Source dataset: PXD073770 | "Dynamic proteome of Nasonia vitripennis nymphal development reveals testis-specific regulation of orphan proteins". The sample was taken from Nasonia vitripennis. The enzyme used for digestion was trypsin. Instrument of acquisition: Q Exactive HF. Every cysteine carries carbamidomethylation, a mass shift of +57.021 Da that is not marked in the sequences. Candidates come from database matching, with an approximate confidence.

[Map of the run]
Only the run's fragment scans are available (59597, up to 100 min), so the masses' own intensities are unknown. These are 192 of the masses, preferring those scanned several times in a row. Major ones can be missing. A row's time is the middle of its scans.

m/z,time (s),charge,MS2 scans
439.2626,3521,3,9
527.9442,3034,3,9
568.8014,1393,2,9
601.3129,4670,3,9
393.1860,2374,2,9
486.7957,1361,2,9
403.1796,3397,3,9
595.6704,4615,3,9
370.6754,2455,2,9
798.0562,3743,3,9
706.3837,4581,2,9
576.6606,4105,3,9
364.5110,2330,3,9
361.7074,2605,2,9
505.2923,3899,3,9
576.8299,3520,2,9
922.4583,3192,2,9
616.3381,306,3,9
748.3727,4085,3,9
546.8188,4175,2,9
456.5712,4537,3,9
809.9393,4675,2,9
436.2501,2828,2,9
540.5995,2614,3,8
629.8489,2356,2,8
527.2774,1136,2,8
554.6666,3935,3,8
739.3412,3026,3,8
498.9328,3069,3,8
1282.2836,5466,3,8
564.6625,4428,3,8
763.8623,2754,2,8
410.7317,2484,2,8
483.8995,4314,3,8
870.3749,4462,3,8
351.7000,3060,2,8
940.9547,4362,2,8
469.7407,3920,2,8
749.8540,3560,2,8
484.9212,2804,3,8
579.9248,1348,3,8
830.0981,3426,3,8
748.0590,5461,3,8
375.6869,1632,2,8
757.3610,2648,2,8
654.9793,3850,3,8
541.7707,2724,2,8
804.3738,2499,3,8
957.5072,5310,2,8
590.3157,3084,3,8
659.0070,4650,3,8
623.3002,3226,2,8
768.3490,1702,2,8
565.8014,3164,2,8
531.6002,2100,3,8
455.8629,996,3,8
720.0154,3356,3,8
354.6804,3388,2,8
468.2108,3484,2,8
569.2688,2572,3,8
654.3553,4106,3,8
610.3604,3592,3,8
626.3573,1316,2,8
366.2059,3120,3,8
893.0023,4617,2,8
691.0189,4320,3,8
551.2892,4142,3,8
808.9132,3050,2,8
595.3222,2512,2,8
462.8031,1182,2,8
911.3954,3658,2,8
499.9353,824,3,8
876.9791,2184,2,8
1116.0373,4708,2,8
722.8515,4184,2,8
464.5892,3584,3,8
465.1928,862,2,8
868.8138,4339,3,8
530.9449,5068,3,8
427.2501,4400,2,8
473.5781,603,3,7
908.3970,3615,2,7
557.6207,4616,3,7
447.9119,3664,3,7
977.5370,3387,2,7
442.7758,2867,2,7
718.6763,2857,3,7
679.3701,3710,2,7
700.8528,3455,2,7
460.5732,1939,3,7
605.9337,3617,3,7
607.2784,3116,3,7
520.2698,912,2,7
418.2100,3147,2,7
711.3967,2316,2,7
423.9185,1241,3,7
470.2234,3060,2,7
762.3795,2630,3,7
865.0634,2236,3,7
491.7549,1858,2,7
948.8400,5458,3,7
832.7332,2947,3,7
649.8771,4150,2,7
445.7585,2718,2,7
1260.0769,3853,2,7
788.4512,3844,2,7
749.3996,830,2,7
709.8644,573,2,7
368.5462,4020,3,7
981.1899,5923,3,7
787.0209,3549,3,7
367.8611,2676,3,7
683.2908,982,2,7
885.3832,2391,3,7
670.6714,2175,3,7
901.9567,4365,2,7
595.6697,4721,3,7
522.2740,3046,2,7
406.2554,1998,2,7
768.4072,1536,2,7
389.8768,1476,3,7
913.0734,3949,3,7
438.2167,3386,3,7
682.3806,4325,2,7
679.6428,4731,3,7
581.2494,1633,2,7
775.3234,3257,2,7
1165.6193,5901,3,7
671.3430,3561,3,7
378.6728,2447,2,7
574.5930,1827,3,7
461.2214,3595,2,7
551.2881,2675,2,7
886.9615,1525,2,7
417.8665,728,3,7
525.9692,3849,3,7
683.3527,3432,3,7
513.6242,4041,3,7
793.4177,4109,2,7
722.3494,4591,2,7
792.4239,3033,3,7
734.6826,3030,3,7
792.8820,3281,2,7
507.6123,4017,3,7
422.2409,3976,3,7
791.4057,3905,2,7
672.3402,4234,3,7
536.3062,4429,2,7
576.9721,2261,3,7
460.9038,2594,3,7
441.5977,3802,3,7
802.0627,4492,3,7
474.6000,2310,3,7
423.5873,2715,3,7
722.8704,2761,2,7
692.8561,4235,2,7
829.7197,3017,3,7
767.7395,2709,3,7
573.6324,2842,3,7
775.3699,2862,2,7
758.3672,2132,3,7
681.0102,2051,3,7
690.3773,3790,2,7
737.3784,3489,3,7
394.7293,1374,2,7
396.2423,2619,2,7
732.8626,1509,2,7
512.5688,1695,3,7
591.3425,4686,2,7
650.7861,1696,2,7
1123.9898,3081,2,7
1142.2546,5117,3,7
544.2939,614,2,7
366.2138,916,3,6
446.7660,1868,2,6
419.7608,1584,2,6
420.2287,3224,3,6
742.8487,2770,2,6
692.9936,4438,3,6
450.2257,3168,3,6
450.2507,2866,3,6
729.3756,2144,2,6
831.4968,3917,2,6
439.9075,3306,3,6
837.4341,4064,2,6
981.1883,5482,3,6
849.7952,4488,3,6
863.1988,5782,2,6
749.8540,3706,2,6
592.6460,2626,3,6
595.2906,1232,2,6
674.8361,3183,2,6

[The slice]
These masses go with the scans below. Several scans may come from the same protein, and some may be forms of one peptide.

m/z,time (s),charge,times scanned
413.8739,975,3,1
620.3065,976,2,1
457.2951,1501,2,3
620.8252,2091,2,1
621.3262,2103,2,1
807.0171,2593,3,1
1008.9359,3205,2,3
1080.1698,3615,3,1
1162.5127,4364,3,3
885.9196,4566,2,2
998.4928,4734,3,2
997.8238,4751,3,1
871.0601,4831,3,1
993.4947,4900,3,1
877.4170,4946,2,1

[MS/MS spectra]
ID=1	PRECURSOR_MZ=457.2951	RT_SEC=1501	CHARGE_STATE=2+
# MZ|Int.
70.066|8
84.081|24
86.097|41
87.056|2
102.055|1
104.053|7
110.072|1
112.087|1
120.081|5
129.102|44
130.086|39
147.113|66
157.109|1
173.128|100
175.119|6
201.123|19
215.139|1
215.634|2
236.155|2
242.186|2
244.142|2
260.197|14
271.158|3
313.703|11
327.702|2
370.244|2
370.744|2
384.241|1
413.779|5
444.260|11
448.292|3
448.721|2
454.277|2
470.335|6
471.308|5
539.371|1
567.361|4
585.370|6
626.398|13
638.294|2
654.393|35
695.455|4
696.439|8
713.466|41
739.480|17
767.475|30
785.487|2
Interpreted peaks:
m/z 147.113: y1
m/z 260.197: y2
m/z 470.335: y4
m/z 713.466: y6
m/z 413.779: y7++
m/z 201.123: b2
m/z 444.260: b4
m/z 271.158: b5++
m/z 654.393: b6
m/z 327.702: b6++
m/z 767.475: b7
m/z 384.241: b7++
m/z 129.102: y1-H2O
m/z 130.086: y1-NH3
m/z 242.186: y2-H2O
m/z 695.455: y6-H2O
m/z 696.439: y6-NH3
m/z 173.128: a2
m/z 626.398: a6
m/z 739.480: a7
m/z 448.292: precursor-H2O++
m/z 244.142: int. SR
m/z 454.277: int. LSRP
m/z 70.066: P immonium
m/z 84.081: K-NH3 immonium
m/z 86.097: L/I immonium
m/z 112.087: R-NH3 immonium
What it could be: {"SLSRPLLK": "very strong, 99%"}
From: Kazal-like domain-containing protein (A0A7M7QMC3)

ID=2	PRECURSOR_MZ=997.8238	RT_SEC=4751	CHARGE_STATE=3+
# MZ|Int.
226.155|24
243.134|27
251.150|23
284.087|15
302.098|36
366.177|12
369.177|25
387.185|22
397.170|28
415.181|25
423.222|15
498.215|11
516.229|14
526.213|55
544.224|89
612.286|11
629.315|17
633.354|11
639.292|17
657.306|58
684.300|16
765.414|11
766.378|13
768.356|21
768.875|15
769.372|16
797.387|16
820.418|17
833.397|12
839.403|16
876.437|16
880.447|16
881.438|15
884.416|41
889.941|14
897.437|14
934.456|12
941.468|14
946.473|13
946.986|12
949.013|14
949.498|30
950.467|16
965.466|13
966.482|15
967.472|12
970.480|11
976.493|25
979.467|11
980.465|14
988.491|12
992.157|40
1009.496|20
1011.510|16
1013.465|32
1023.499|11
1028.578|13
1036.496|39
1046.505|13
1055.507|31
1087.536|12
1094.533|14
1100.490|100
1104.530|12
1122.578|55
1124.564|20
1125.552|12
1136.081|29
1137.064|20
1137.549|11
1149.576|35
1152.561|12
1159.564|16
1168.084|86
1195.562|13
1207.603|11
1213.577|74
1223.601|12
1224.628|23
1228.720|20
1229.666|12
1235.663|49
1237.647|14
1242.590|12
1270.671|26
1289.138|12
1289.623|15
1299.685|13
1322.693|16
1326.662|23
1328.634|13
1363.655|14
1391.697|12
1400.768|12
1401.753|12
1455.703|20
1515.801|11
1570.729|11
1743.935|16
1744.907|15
Interpreted peaks:
m/z 423.222: y3
m/z 684.300: y5
m/z 797.387: y6
m/z 884.416: y7
m/z 1013.465: y8
m/z 1100.490: y9
m/z 1213.577: y10
m/z 1326.662: y11
m/z 1455.703: y12
m/z 1570.729: y13
m/z 1055.507: y18++
m/z 1168.084: y20++
m/z 1224.628: y21++
m/z 1289.138: y22++
m/z 302.098: b3
m/z 415.181: b4
m/z 544.224: b5
m/z 657.306: b6
m/z 1094.533: b10
m/z 768.875: b14++
m/z 833.397: b15++
m/z 889.941: b16++
m/z 820.418: y7-CH4SO
m/z 1036.496: y9-CH4SO
m/z 1149.576: y10-CH4SO
m/z 1195.562: y10-H2O
m/z 1391.697: y12-CH4SO
m/z 1023.499: y18-CH4SO++
m/z 1046.505: y18-H2O++
m/z 1136.081: y20-CH4SO++
m/z 1159.564: y20-NH3++
m/z 284.087: b3-H2O
m/z 397.170: b4-H2O
m/z 526.213: b5-H2O
m/z 639.292: b6-H2O
m/z 387.185: a4
m/z 516.229: a5
m/z 629.315: a6
m/z 226.155: int. PK
m/z 243.134: int. LE
m/z 769.372: b14++ isotope
What it could be: {"EGDLEIPKPDKAQDELLSESLNM(+15.99)FEK": "very strong, 99%"}
From: Kazal-like domain-containing protein (A0A7M7QMC3)

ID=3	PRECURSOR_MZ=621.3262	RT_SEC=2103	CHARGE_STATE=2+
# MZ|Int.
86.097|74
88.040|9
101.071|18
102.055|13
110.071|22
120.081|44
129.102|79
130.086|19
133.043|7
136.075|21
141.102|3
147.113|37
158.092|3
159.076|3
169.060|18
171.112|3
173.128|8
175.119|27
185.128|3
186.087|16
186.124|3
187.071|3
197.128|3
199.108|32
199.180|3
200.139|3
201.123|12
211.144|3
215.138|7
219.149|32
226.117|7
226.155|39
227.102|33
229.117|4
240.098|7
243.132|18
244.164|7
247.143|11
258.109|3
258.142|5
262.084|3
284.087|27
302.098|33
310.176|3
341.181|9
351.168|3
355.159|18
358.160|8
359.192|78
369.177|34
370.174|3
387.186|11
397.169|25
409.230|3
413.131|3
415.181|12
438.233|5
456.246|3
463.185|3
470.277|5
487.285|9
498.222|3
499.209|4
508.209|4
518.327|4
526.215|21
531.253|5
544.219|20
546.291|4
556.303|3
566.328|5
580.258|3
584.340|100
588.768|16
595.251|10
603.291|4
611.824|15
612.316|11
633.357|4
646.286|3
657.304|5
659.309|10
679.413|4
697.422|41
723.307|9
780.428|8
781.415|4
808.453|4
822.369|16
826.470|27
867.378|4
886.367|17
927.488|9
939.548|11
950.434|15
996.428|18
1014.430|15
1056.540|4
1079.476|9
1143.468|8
Interpreted peaks:
m/z 147.113: y1
m/z 359.192: y3
m/z 487.285: y4
m/z 584.340: y5
m/z 697.422: y6
m/z 826.470: y7
m/z 939.548: y8
m/z 470.277: y8++
m/z 556.303: y10++
m/z 187.071: b2
m/z 302.098: b3
m/z 415.181: b4
m/z 544.219: b5
m/z 657.304: b6
m/z 129.102: y1-H2O
m/z 130.086: y1-NH3
m/z 341.181: y3-H2O
m/z 566.328: y5-H2O
m/z 679.413: y6-H2O
m/z 808.453: y7-H2O
m/z 169.060: b2-H2O
m/z 284.087: b3-H2O
m/z 397.169: b4-H2O
m/z 526.215: b5-H2O
m/z 102.055: a1
m/z 159.076: a2
m/z 387.186: a4
m/z 612.316: precursor-NH3++
m/z 201.123: int. DL-CO
m/z 211.144: int. IP
m/z 215.138: int. LE-CO
m/z 226.155: int. PK
m/z 229.117: int. DL
m/z 243.132: int. LE
m/z 358.160: int. DLE
m/z 438.233: int. PKPD
m/z 86.097: L/I immonium
m/z 88.040: D immonium
What it could be: {"EGDLEIPKPDK picked at isotope +1": "very strong, 99%"}
From: Kazal-like domain-containing protein (A0A7M7QMC3)

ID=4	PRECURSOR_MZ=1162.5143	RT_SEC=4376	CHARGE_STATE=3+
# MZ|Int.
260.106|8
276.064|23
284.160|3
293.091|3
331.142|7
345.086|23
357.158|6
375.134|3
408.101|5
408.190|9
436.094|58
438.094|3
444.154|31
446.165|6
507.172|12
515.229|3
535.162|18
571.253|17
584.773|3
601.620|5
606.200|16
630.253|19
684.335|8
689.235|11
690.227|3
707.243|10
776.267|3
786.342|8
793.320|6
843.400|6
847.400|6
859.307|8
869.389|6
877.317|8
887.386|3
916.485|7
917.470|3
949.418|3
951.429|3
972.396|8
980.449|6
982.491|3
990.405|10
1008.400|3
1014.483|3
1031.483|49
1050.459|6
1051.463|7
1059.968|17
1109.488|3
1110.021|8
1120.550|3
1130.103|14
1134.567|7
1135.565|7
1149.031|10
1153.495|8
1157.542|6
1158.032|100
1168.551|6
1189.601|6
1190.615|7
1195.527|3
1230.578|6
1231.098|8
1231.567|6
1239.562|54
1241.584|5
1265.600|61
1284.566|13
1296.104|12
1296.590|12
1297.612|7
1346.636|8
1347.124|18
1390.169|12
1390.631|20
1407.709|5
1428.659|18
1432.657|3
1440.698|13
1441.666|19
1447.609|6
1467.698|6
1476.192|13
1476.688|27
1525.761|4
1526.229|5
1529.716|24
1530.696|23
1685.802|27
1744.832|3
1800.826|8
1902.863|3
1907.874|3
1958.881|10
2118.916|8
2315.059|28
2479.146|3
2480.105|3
Interpreted peaks:
m/z 408.190: y3
m/z 571.253: y4
m/z 684.335: y5
m/z 847.400: y6
m/z 1031.483: y8
m/z 1168.551: y9
m/z 584.773: y9++
m/z 1265.600: y10
m/z 1428.659: y11
m/z 1529.716: y12
m/z 1685.802: y14
m/z 843.400: y14++
m/z 1800.826: y15
m/z 951.429: y16++
m/z 1958.881: y17
m/z 2118.916: y18
m/z 1059.968: y18++
m/z 1109.488: y19++
m/z 2315.059: y20
m/z 1158.032: y20++
m/z 1239.562: y21++
m/z 1296.104: y22++
m/z 1346.636: y23++
m/z 1476.192: y26++
m/z 276.064: b2
m/z 436.094: b3
m/z 535.162: b4
m/z 606.200: b5
m/z 707.243: b6
m/z 1008.400: b9
m/z 1051.463: y18-NH3++
m/z 1149.031: y20-H2O++
m/z 1230.578: y21-H2O++
m/z 1467.698: y26-NH3++
m/z 689.235: b6-H2O
m/z 776.267: b7-H2O
m/z 877.317: b8-H2O
m/z 990.405: b9-H2O
m/z 408.101: a3
m/z 260.106: int. CV
m/z 331.142: int. CVA
m/z 357.158: int. PVC
m/z 375.134: int. DCV
m/z 515.229: int. PVCGT
m/z 630.253: int. PVCGTD
m/z 1476.688: y26++ isotope
What it could be: {"CDCVATSTLYPVCGTDGVTYPHPSYIYCTK": "very strong, 99%"}
From: Kazal-like domain-containing protein (A0A7M7QMC3)

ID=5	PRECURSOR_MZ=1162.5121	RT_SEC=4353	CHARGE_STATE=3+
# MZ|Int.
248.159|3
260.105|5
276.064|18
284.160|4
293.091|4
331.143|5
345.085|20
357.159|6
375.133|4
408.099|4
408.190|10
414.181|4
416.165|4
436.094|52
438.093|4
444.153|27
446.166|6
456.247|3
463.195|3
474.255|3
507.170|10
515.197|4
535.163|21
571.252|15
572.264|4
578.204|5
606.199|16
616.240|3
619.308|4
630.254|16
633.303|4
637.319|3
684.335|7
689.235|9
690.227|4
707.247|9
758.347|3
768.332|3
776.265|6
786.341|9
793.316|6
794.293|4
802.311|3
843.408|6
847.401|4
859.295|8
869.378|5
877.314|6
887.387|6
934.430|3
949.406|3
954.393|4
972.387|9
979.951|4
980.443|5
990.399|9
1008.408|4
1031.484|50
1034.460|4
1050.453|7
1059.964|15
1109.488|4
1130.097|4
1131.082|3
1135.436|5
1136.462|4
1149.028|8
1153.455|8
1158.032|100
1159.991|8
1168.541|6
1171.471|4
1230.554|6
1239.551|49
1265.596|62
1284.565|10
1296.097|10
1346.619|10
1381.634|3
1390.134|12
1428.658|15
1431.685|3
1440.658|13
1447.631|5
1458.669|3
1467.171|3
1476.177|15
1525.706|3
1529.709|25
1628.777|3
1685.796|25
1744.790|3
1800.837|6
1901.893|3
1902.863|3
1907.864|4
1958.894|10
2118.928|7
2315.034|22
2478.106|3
Same precursor as scan 4 and at about the same time. Shared peaks include that scan's y18++, y19++, y20, y20++, y21++, y22++, y23++ and y26++.
Interpreted peaks:
m/z 248.159: y2
m/z 408.190: y3
m/z 571.252: y4
m/z 684.335: y5
m/z 847.401: y6
m/z 934.430: y7
m/z 1031.484: y8
m/z 1168.541: y9
m/z 1265.596: y10
m/z 633.303: y10++
m/z 1428.658: y11
m/z 1529.709: y12
m/z 1628.777: y13
m/z 1685.796: y14
m/z 843.408: y14++
m/z 1800.837: y15
m/z 1958.894: y17
m/z 979.951: y17++
m/z 2118.928: y18
m/z 1059.964: y18++
m/z 1109.488: y19++
m/z 2315.034: y20
m/z 1158.032: y20++
m/z 2478.106: y21
m/z 1239.551: y21++
m/z 1296.097: y22++
m/z 1346.619: y23++
m/z 1390.134: y24++
m/z 1440.658: y25++
m/z 1476.177: y26++
m/z 1525.706: y27++
m/z 276.064: b2
m/z 436.094: b3
m/z 535.163: b4
m/z 606.199: b5
m/z 707.247: b6
m/z 1008.408: b9
m/z 1171.471: b10
m/z 1149.028: y20-H2O++
m/z 1230.554: y21-H2O++
m/z 1381.634: y24-NH3++
m/z 1467.171: y26-H2O++
m/z 689.235: b6-H2O
m/z 776.265: b7-H2O
m/z 877.314: b8-H2O
m/z 990.399: b9-H2O
m/z 1153.455: b10-H2O
m/z 408.099: a3
m/z 507.170: a4
m/z 578.204: a5
m/z 260.105: int. CV
m/z 331.143: int. CVA
m/z 357.159: int. PVC
m/z 375.133: int. DCV
m/z 414.181: int. PVCG
m/z 446.166: int. DCVA
m/z 630.254: int. PVCGTD
What it could be: {"CDCVATSTLYPVCGTDGVTYPHPSYIYCTK": "very strong, 99%"}
From: Kazal-like domain-containing protein (A0A7M7QMC3)

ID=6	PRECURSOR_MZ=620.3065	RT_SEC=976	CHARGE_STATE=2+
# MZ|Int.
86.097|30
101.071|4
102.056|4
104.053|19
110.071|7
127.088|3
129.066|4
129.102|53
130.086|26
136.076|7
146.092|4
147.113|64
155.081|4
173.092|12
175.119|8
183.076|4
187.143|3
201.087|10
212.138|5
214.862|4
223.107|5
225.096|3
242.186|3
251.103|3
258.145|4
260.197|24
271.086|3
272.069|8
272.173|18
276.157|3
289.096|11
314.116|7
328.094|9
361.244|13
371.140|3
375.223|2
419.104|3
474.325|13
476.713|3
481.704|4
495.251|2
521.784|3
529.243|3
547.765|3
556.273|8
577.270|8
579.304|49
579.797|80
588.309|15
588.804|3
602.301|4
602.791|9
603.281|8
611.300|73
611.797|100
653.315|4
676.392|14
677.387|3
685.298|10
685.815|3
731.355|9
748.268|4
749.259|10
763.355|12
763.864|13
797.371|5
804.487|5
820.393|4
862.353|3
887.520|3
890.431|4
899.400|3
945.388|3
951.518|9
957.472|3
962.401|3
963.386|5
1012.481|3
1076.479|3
Interpreted peaks:
m/z 147.113: y1
m/z 260.197: y2
m/z 361.244: y3
m/z 474.325: y4
m/z 676.392: y6
m/z 804.487: y7
m/z 951.518: y8
m/z 556.273: y9++
m/z 289.096: b2
m/z 129.102: y1-H2O
m/z 130.086: y1-NH3
m/z 242.186: y2-H2O
m/z 887.520: y8-CH4SO
m/z 547.765: y9-NH3++
m/z 271.086: b2-H2O
m/z 272.069: b2-NH3
m/z 419.104: b3-NH3
m/z 748.268: b6-H2O
m/z 749.259: b6-NH3
m/z 862.353: b7-NH3
m/z 962.401: b8-H2O
m/z 963.386: b8-NH3
m/z 481.704: b8-H2O++
m/z 1076.479: b9-NH3
m/z 101.071: a1
m/z 588.309: precursor-CH4SO++
m/z 611.300: precursor-H2O++
m/z 611.797: precursor-NH3++
m/z 86.097: L/I immonium
m/z 104.053: M immonium
What it could be: {"QCM(+15.99)KSDITIK": "very strong, 99%"}
From: Kazal-like domain-containing protein (A0A7M7QMC3)

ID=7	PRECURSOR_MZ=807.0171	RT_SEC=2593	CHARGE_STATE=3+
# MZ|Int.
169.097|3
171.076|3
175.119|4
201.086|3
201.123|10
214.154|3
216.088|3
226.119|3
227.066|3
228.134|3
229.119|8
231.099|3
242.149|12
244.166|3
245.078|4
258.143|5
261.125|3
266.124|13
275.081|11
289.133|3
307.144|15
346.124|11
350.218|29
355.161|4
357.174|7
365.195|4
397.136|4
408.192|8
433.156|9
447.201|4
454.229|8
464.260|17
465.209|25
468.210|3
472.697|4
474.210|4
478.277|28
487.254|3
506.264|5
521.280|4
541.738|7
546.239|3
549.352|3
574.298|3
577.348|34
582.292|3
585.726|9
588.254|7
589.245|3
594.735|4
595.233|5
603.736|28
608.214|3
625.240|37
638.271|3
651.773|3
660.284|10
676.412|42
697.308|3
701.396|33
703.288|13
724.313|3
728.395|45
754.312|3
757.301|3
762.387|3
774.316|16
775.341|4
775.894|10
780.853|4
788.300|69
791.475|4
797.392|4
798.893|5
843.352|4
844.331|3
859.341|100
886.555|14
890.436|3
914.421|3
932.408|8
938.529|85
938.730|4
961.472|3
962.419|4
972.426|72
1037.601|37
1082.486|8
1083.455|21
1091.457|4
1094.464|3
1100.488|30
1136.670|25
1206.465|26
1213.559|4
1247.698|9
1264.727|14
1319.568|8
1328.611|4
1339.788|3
Interpreted peaks:
m/z 307.144: y2
m/z 408.192: y3
m/z 465.209: y4
m/z 625.240: y5
m/z 788.300: y6
m/z 859.341: y7
m/z 972.426: y8
m/z 1100.488: y9
m/z 1213.559: y10
m/z 1328.611: y11
m/z 275.081: b2
m/z 474.210: b4
m/z 588.254: b5
m/z 703.288: b6
m/z 774.316: b7
m/z 962.419: b9
m/z 1091.457: b10
m/z 1206.465: b11
m/z 603.736: b11++
m/z 1319.568: b12
m/z 660.284: b12++
m/z 724.313: b13++
m/z 780.853: b14++
m/z 289.133: y2-H2O
m/z 447.201: y4-H2O
m/z 608.214: y5-NH3
m/z 1082.486: y9-H2O
m/z 1083.455: y9-NH3
m/z 541.738: y9-H2O++
m/z 757.301: b7-NH3
m/z 843.352: b8-H2O
m/z 844.331: b8-NH3
m/z 472.697: b9-H2O++
m/z 594.735: b11-H2O++
m/z 595.233: b11-NH3++
m/z 651.773: b12-NH3++
m/z 201.123: int. DL-CO
m/z 214.154: int. LQ-CO
m/z 227.066: int. ED-H2O
m/z 229.119: int. DL
m/z 231.099: int. TE
m/z 242.149: int. LQ
m/z 245.078: int. ED
m/z 346.124: int. TED
m/z 357.174: int. DLQ
m/z 433.156: int. STED
What it could be: {"NCKANDASTEDLQLAYCGTCK": "very strong, 99%"}
From: Kazal-like domain-containing protein (A0A7M7QMC3)
Looks chimeric with: IVHQVVPIPEQVQK [z=2] - b3 350.218, b4 478.277, b5 577.348, b6 676.412, y6 728.395, b8 886.555, y8 938.529, y9 1037.601, y10 1136.670, y11 1264.727

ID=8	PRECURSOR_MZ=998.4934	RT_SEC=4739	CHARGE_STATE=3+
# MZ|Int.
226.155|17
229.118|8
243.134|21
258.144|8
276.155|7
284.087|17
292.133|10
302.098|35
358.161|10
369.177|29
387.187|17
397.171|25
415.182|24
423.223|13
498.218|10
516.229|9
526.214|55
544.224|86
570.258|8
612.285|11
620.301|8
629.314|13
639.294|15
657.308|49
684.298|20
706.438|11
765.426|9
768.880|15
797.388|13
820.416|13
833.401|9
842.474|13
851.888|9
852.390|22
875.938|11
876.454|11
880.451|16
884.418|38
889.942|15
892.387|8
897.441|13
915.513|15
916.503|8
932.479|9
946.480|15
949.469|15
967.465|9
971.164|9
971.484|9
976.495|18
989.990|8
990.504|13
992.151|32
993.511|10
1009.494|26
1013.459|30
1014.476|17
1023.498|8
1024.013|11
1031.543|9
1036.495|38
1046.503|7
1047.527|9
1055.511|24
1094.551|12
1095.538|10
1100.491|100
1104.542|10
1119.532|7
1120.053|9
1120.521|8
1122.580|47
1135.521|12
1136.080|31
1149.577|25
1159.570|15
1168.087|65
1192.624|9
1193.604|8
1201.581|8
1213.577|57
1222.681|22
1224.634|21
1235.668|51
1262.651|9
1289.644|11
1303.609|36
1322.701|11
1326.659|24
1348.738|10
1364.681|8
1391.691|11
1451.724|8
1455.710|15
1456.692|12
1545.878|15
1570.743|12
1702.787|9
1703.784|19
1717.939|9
Interpreted peaks:
m/z 276.155: y2
m/z 423.223: y3
m/z 570.258: y4
m/z 684.298: y5
m/z 797.388: y6
m/z 884.418: y7
m/z 1013.459: y8
m/z 1100.491: y9
m/z 1213.577: y10
m/z 1326.659: y11
m/z 1455.710: y12
m/z 949.469: y16++
m/z 1055.511: y18++
m/z 1168.087: y20++
m/z 302.098: b3
m/z 415.182: b4
m/z 544.224: b5
m/z 657.308: b6
m/z 768.880: b14++
m/z 833.401: b15++
m/z 889.942: b16++
m/z 946.480: b17++
m/z 258.144: y2-H2O
m/z 620.301: y5-CH4SO
m/z 820.416: y7-CH4SO
m/z 1036.495: y9-CH4SO
m/z 1149.577: y10-CH4SO
m/z 1023.498: y18-CH4SO++
m/z 1046.503: y18-H2O++
m/z 1136.080: y20-CH4SO++
m/z 1159.570: y20-NH3++
m/z 284.087: b3-H2O
m/z 397.171: b4-H2O
m/z 526.214: b5-H2O
m/z 639.294: b6-H2O
m/z 387.187: a4
m/z 516.229: a5
m/z 629.314: a6
m/z 992.151: precursor-NH3+++
m/z 226.155: int. PK
m/z 229.118: int. DL
m/z 243.134: int. LE
m/z 358.161: int. DLE
What it could be: {"EGDLEIPKPDKAQDELLSESLNM(+15.99)FEK picked at isotope +2": "very strong, 99%"}
From: Kazal-like domain-containing protein (A0A7M7QMC3)

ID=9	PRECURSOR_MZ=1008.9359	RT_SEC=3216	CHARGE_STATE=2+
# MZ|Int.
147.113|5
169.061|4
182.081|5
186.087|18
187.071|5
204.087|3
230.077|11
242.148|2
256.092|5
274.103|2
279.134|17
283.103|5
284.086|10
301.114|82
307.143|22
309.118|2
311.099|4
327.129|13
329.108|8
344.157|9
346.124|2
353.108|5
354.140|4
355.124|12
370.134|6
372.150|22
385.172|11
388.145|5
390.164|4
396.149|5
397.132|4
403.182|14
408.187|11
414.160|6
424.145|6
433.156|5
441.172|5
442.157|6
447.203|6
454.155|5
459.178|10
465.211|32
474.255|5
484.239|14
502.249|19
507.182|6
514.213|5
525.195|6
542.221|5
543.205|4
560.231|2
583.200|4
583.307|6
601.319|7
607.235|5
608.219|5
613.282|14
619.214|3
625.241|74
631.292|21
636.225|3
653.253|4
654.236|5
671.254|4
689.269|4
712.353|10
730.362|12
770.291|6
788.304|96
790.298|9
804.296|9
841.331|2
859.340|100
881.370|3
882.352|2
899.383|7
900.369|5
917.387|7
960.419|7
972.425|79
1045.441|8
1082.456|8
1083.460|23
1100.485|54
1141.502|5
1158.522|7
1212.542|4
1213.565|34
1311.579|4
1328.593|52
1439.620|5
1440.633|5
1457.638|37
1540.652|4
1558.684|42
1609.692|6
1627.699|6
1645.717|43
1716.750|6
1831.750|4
Compared with scan 7, the neutral mass is about 402.17 Da lighter. The peaks in common include that scan's y4, y5, y6, y7, y8, y9, y10 and y11. Moved by the same mass: that scan's b5 to 186.087 (b2 here), b6 to 301.114 (b3 here), b7 to 372.150 (b4 here), b10 to 689.269 (b7 here), b11 to 804.296 (b8 here).
Interpreted peaks:
m/z 147.113: y1
m/z 307.143: y2
m/z 408.187: y3
m/z 465.211: y4
m/z 625.241: y5
m/z 788.304: y6
m/z 859.340: y7
m/z 972.425: y8
m/z 1100.485: y9
m/z 1213.565: y10
m/z 1328.593: y11
m/z 1457.638: y12
m/z 1558.684: y13
m/z 1645.717: y14
m/z 1716.750: y15
m/z 186.087: b2
m/z 301.114: b3
m/z 372.150: b4
m/z 459.178: b5
m/z 560.231: b6
m/z 689.269: b7
m/z 804.296: b8
m/z 917.387: b9
m/z 1045.441: b10
m/z 1158.522: b11
m/z 447.203: y4-H2O
m/z 607.235: y5-H2O
m/z 608.219: y5-NH3
m/z 770.291: y6-H2O
m/z 841.331: y7-H2O
m/z 1083.460: y9-NH3
m/z 1439.620: y12-H2O
m/z 1627.699: y14-H2O
m/z 169.061: b2-NH3
m/z 283.103: b3-H2O
m/z 284.086: b3-NH3
m/z 354.140: b4-H2O
m/z 355.124: b4-NH3
m/z 441.172: b5-H2O
m/z 442.157: b5-NH3
m/z 542.221: b6-H2O
m/z 543.205: b6-NH3
m/z 1141.502: b11-NH3
m/z 1212.542: b12-NH3
m/z 344.157: a4
m/z 187.071: int. DA
m/z 230.077: int. ND
m/z 242.148: int. LQ
m/z 256.092: int. DAS-H2O
m/z 274.103: int. DAS
m/z 346.124: int. TED
m/z 388.145: int. NDAS
m/z 433.156: int. STED
m/z 1440.633: y12-H2O isotope
What it could be: {"ANDASTEDLQLAYCGTCK": "very strong, 99%"}
From: Kazal-like domain-containing protein (A0A7M7QMC3)

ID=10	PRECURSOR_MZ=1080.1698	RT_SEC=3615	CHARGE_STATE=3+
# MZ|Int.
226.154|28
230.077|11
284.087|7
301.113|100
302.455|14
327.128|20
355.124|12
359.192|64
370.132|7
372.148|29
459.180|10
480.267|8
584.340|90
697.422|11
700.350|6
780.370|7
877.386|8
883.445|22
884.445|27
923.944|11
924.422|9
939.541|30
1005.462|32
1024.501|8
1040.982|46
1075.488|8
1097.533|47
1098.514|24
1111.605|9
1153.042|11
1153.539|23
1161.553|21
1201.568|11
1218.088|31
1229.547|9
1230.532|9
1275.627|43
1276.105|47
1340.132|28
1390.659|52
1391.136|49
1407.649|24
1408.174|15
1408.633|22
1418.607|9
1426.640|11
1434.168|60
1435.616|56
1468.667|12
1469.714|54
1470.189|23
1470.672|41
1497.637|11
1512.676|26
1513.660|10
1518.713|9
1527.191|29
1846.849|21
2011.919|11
Compared with scan 9, the neutral mass is about 1221.63 Da heavier. Recurring here: that scan's b3, b4 and b5. Shifted by that mass: scan 9's y5 to 1846.849 (y16 here).
Interpreted peaks:
m/z 359.192: y3
m/z 584.340: y5
m/z 697.422: y6
m/z 939.541: y8
m/z 1111.605: y10
m/z 1846.849: y16
m/z 923.944: y16++
m/z 1005.462: y17++
m/z 1040.982: y18++
m/z 1097.533: y19++
m/z 1161.553: y20++
m/z 1218.088: y21++
m/z 1275.627: y22++
m/z 1340.132: y23++
m/z 1390.659: y24++
m/z 1434.168: y25++
m/z 1469.714: y26++
m/z 1527.191: y27++
m/z 301.113: b3
m/z 372.148: b4
m/z 459.180: b5
m/z 1229.547: b12
m/z 1153.042: y20-NH3++
m/z 1518.713: y27-NH3++
m/z 284.087: b3-NH3
m/z 355.124: b4-NH3
m/z 1201.568: a12
m/z 226.154: int. PK
m/z 230.077: int. ND
m/z 1153.539: y20-NH3++ isotope
What it could be: {"ANDASTEDLQLAYCGTCKEGDLEIPKPDK": "very strong, 99%"}
From: Kazal-like domain-containing protein (A0A7M7QMC3)

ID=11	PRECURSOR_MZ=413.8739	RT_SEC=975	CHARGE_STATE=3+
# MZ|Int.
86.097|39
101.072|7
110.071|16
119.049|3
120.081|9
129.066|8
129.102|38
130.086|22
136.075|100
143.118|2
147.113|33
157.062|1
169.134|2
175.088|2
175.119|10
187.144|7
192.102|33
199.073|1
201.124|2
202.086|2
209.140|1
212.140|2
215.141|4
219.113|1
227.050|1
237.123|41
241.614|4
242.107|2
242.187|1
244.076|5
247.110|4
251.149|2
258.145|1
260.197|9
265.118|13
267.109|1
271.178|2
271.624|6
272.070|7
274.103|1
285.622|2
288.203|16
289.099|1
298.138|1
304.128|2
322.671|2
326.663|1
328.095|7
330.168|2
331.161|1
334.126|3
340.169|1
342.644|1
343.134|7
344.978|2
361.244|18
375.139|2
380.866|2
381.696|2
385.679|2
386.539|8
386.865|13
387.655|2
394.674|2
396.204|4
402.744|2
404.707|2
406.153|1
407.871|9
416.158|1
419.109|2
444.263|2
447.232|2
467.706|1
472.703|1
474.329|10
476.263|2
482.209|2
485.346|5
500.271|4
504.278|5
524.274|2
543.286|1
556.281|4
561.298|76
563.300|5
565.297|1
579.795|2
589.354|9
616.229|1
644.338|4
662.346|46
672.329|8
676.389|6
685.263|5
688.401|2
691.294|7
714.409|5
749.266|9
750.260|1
Same neutral mass as scan 6, in a different charge state and at about the same time. The peaks in common include scan 6's b2, y1, y2, y3, y4, y6 and y9++.
Interpreted peaks:
m/z 147.113: y1
m/z 260.197: y2
m/z 361.244: y3
m/z 474.329: y4
m/z 589.354: y5
m/z 676.389: y6
m/z 402.744: y7++
m/z 476.263: y8++
m/z 556.281: y9++
m/z 289.099: b2
m/z 129.102: y1-H2O
m/z 130.086: y1-NH3
m/z 242.187: y2-H2O
m/z 444.263: y8-CH4SO++
m/z 272.070: b2-NH3
m/z 419.109: b3-NH3
m/z 274.103: b4-NH3++
m/z 749.266: b6-NH3
m/z 375.139: b6-NH3++
m/z 101.072: a1
m/z 407.871: precursor-H2O+++
m/z 330.168: int. DIT
m/z 331.161: int. KSD
m/z 86.097: L/I immonium
What it could be: {"QCM(+15.99)KSDITIK": "very strong, 99%"}
From: Kazal-like domain-containing protein (A0A7M7QMC3)

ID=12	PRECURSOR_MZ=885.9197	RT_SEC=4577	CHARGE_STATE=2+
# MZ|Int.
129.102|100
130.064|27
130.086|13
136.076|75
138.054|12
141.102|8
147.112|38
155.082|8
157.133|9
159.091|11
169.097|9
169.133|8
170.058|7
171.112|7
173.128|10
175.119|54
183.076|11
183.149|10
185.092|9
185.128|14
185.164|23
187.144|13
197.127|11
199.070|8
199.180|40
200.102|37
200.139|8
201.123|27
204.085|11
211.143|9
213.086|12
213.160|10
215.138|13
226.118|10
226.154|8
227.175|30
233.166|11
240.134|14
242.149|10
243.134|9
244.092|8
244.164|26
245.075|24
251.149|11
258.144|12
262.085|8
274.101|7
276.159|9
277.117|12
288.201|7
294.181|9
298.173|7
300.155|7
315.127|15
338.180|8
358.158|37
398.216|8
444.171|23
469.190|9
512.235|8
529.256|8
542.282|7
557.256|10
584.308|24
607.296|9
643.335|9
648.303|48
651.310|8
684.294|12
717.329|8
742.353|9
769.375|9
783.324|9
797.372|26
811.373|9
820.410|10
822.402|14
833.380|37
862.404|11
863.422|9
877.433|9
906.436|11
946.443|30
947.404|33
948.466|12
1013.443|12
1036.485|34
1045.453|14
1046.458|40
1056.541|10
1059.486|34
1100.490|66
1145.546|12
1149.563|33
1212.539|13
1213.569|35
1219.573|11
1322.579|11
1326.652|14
Interpreted peaks:
m/z 147.112: y1
m/z 276.159: y2
m/z 684.294: y5
m/z 797.372: y6
m/z 1013.443: y8
m/z 1100.490: y9
m/z 1213.569: y10
m/z 607.296: y10++
m/z 1326.652: y11
m/z 200.102: b2
m/z 315.127: b3
m/z 444.171: b4
m/z 557.256: b5
m/z 129.102: y1-H2O
m/z 130.086: y1-NH3
m/z 258.144: y2-H2O
m/z 1036.485: y9-CH4SO
m/z 183.076: b2-NH3
m/z 529.256: a5
What it could be: {"AQDELLSESLNM(+15.99)FEK picked at isotope +1": "very strong, 99%"}
From: Kazal-like domain-containing protein (A0A7M7QMC3)

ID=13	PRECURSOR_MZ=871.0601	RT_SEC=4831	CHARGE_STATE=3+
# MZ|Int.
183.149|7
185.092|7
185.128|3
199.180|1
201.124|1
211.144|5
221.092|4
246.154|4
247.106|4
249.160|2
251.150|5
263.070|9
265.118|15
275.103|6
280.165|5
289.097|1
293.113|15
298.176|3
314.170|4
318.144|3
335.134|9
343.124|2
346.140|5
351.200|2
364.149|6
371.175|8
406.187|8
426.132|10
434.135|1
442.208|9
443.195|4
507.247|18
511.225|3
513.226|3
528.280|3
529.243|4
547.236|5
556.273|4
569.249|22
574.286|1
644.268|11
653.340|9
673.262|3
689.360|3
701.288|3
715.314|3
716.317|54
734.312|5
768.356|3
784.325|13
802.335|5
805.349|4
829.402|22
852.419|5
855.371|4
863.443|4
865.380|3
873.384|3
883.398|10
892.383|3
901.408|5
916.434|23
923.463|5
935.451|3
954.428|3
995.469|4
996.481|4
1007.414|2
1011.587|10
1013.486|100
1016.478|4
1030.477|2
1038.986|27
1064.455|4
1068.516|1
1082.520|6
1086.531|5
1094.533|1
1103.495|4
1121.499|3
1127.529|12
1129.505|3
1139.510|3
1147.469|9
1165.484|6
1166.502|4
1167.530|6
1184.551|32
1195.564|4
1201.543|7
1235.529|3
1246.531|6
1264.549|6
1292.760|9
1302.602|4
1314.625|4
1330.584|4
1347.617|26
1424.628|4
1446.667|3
Interpreted peaks:
m/z 246.154: y2
m/z 406.187: y3
m/z 569.249: y4
m/z 716.317: y5
m/z 829.402: y6
m/z 916.434: y7
m/z 1013.486: y8
m/z 507.247: y8++
m/z 1127.529: y9
m/z 1184.551: y10
m/z 1347.617: y11
m/z 293.113: b2
m/z 364.149: b3
m/z 574.286: b5
m/z 734.312: b6
m/z 805.349: b7
m/z 892.383: b8
m/z 1007.414: b9
m/z 1165.484: b11
m/z 1264.549: b12
m/z 995.469: y8-H2O
m/z 1167.530: y10-NH3
m/z 1330.584: y11-NH3
m/z 275.103: b2-H2O
m/z 346.140: b3-H2O
m/z 443.195: b4-H2O
m/z 556.273: b5-H2O
m/z 1147.469: b11-H2O
m/z 1246.531: b12-H2O
m/z 265.118: a2
m/z 865.380: precursor-NH3+++
m/z 183.149: int. PL-CO
m/z 185.092: int. PS
m/z 201.124: int. TV
m/z 211.144: int. PL
m/z 221.092: int. YG
m/z 280.165: int. PSI-H2O
m/z 298.176: int. PSI
m/z 335.134: int. YGN
m/z 371.175: int. PLC
m/z 434.135: int. CASD
m/z 442.208: int. APLC
m/z 529.243: int. PLCAS
m/z 644.268: int. PLCASD
m/z 996.481: y8-H2O isotope
What it could be: {"EYAPLCASDGTVYGNPSIFYCAR": "very strong, 99%"}
From: Kazal-like domain-containing protein (A0A7M7QMC3)

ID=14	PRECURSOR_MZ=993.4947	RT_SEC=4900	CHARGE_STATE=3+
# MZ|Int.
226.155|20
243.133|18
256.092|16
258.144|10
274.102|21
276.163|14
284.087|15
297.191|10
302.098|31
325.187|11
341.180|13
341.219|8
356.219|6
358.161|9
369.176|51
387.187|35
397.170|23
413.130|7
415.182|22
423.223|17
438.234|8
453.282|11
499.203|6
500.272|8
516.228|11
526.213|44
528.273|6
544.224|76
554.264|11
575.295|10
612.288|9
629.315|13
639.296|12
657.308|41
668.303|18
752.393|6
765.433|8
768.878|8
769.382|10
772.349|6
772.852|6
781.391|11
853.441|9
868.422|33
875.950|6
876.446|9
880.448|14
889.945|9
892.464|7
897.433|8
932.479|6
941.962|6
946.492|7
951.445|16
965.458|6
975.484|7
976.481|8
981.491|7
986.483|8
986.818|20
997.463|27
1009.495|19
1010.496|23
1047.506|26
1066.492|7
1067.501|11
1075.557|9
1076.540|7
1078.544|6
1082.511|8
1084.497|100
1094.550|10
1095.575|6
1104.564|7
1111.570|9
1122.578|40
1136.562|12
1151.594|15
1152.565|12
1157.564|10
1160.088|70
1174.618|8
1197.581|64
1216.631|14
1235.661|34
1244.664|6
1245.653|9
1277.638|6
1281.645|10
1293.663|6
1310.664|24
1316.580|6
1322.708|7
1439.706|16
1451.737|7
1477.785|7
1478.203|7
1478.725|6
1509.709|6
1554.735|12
Interpreted peaks:
m/z 423.223: y3
m/z 554.264: y4
m/z 668.303: y5
m/z 781.391: y6
m/z 868.422: y7
m/z 997.463: y8
m/z 1084.497: y9
m/z 1197.581: y10
m/z 1310.664: y11
m/z 1439.706: y12
m/z 1554.735: y13
m/z 1047.506: y18++
m/z 1160.088: y20++
m/z 1216.631: y21++
m/z 302.098: b3
m/z 415.182: b4
m/z 544.224: b5
m/z 657.308: b6
m/z 1293.663: b12
m/z 768.878: b14++
m/z 889.945: b16++
m/z 946.492: b17++
m/z 258.144: y2-H2O
m/z 1066.492: y9-H2O
m/z 284.087: b3-H2O
m/z 397.170: b4-H2O
m/z 526.213: b5-H2O
m/z 639.296: b6-H2O
m/z 981.491: b18-NH3++
m/z 274.102: a3
m/z 387.187: a4
m/z 516.228: a5
m/z 629.315: a6
m/z 986.483: precursor-H2O+++
m/z 986.818: precursor-NH3+++
m/z 226.155: int. PK
m/z 243.133: int. LE
m/z 341.180: int. KPD
m/z 356.219: int. LEI
m/z 358.161: int. DLE
m/z 438.234: int. PKPD
m/z 769.382: b14++ isotope
m/z 1067.501: y9-H2O isotope
What it could be: {"EGDLEIPKPDKAQDELLSESLNMFEK picked at isotope +3": "very strong, 99%"}
From: Kazal-like domain-containing protein (A0A7M7QMC3)

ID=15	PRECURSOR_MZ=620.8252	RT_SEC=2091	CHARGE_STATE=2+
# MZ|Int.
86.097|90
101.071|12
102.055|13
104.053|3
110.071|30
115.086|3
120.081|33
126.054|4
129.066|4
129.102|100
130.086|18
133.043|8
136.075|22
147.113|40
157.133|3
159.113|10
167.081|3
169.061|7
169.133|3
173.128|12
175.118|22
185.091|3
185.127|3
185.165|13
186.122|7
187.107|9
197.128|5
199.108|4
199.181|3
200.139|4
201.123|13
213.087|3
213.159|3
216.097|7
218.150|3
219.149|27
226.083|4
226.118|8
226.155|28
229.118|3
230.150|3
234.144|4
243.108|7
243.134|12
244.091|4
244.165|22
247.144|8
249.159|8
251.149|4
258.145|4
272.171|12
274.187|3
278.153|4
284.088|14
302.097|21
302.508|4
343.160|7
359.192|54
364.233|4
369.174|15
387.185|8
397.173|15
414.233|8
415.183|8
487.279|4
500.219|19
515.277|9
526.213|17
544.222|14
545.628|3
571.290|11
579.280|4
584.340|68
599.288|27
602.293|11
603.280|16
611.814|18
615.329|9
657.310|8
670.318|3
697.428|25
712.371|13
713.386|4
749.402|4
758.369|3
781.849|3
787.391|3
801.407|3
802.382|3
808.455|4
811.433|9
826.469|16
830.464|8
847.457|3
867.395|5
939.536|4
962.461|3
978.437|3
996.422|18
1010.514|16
Relative to scan 10, the neutral mass is about 1997.85 Da lighter. The peaks in common include scan 10's y3, y5, y6 and y8.
Interpreted peaks:
m/z 147.113: y1
m/z 359.192: y3
m/z 487.279: y4
m/z 584.340: y5
m/z 697.428: y6
m/z 826.469: y7
m/z 939.536: y8
m/z 302.097: b3
m/z 415.183: b4
m/z 544.222: b5
m/z 657.310: b6
m/z 129.102: y1-H2O
m/z 130.086: y1-NH3
m/z 808.455: y7-H2O
m/z 169.061: b2-H2O
m/z 284.088: b3-H2O
m/z 397.173: b4-H2O
m/z 526.213: b5-H2O
m/z 102.055: a1
m/z 387.185: a4
m/z 611.814: precursor-H2O++
m/z 86.097: L/I immonium
What it could be: {"EGDLEIPKPDK": "very strong, 99%"}
From: Kazal-like domain-containing protein (A0A7M7QMC3)

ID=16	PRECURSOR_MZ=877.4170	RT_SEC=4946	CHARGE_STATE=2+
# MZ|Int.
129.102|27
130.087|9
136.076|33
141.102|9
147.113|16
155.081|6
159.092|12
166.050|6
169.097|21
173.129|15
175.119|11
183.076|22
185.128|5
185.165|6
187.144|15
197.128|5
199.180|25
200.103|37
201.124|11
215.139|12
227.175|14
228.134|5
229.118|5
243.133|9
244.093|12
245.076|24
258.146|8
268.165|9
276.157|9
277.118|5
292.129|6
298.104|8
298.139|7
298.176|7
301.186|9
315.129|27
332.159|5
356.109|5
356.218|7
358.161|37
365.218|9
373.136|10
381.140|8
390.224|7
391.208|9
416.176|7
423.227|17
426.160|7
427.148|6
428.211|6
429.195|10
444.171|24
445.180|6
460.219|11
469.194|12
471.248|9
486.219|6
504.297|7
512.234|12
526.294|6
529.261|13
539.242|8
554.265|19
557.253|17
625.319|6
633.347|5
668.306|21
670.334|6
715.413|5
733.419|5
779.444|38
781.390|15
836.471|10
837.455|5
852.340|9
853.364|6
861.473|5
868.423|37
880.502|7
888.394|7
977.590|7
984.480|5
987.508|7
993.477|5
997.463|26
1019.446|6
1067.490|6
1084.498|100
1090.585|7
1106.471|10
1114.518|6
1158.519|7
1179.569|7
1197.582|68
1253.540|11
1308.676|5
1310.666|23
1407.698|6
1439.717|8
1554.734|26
Interpreted peaks:
m/z 147.113: y1
m/z 276.157: y2
m/z 423.227: y3
m/z 554.265: y4
m/z 668.306: y5
m/z 781.390: y6
m/z 868.423: y7
m/z 997.463: y8
m/z 1084.498: y9
m/z 1197.582: y10
m/z 1310.666: y11
m/z 1439.717: y12
m/z 1554.734: y13
m/z 200.103: b2
m/z 315.129: b3
m/z 444.171: b4
m/z 557.253: b5
m/z 670.334: b6
m/z 129.102: y1-H2O
m/z 130.087: y1-NH3
m/z 258.146: y2-H2O
m/z 1179.569: y10-H2O
m/z 183.076: b2-NH3
m/z 298.104: b3-NH3
m/z 426.160: b4-H2O
m/z 427.148: b4-NH3
m/z 539.242: b5-H2O
m/z 416.176: a4
m/z 529.261: a5
m/z 173.129: int. LS-CO
m/z 199.180: int. LL-CO
m/z 201.124: int. LS
m/z 215.139: int. EL-CO
m/z 227.175: int. LL
m/z 228.134: int. LN
m/z 243.133: int. EL
m/z 244.093: int. QD
m/z 245.076: int. DE
m/z 277.118: int. FE
m/z 356.218: int. ELL
m/z 358.161: int. DEL
m/z 373.136: int. QDE
m/z 471.248: int. DELL
m/z 486.219: int. QDEL
What it could be: {"AQDELLSESLNMFEK": "very strong, 99%"}
From: Kazal-like domain-containing protein (A0A7M7QMC3)

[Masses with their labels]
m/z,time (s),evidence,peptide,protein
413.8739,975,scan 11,QCM(+15.99)KSDITIK,Kazal-like domain-containing protein (A0A7M7QMC3)
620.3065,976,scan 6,QCM(+15.99)KSDITIK,Kazal-like domain-containing protein (A0A7M7QMC3)
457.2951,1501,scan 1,SLSRPLLK,Kazal-like domain-containing protein (A0A7M7QMC3)
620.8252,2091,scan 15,EGDLEIPKPDK,Kazal-like domain-containing protein (A0A7M7QMC3)
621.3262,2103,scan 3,EGDLEIPKPDK picked at isotope +1,Kazal-like domain-containing protein (A0A7M7QMC3)
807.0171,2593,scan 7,NCKANDASTEDLQLAYCGTCK,Kazal-like domain-containing protein (A0A7M7QMC3)
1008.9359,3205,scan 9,ANDASTEDLQLAYCGTCK,Kazal-like domain-containing protein (A0A7M7QMC3)
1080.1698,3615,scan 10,ANDASTEDLQLAYCGTCKEGDLEIPKPDK,Kazal-like domain-containing protein (A0A7M7QMC3)
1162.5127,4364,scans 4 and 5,CDCVATSTLYPVCGTDGVTYPHPSYIYCTK,Kazal-like domain-containing protein (A0A7M7QMC3)
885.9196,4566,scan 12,AQDELLSESLNM(+15.99)FEK picked at isotope +1,Kazal-like domain-containing protein (A0A7M7QMC3)
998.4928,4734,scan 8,EGDLEIPKPDKAQDELLSESLNM(+15.99)FEK picked at isotope +2,Kazal-like domain-containing protein (A0A7M7QMC3)
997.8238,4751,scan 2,EGDLEIPKPDKAQDELLSESLNM(+15.99)FEK,Kazal-like domain-containing protein (A0A7M7QMC3)
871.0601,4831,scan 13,EYAPLCASDGTVYGNPSIFYCAR,Kazal-like domain-containing protein (A0A7M7QMC3)
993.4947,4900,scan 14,EGDLEIPKPDKAQDELLSESLNMFEK picked at isotope +3,Kazal-like domain-containing protein (A0A7M7QMC3)
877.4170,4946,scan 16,AQDELLSESLNMFEK,Kazal-like domain-containing protein (A0A7M7QMC3)

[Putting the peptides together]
- Scans 1, 2, 3, 4, 5, 6, 7, 8, 9, 10, 11, 12, 13, 14, 15 and 16: 10 peptides of Kazal-like domain-containing protein (A0A7M7QMC3). These scans cover residues 404-436 and 463-547 of its 1241 residues.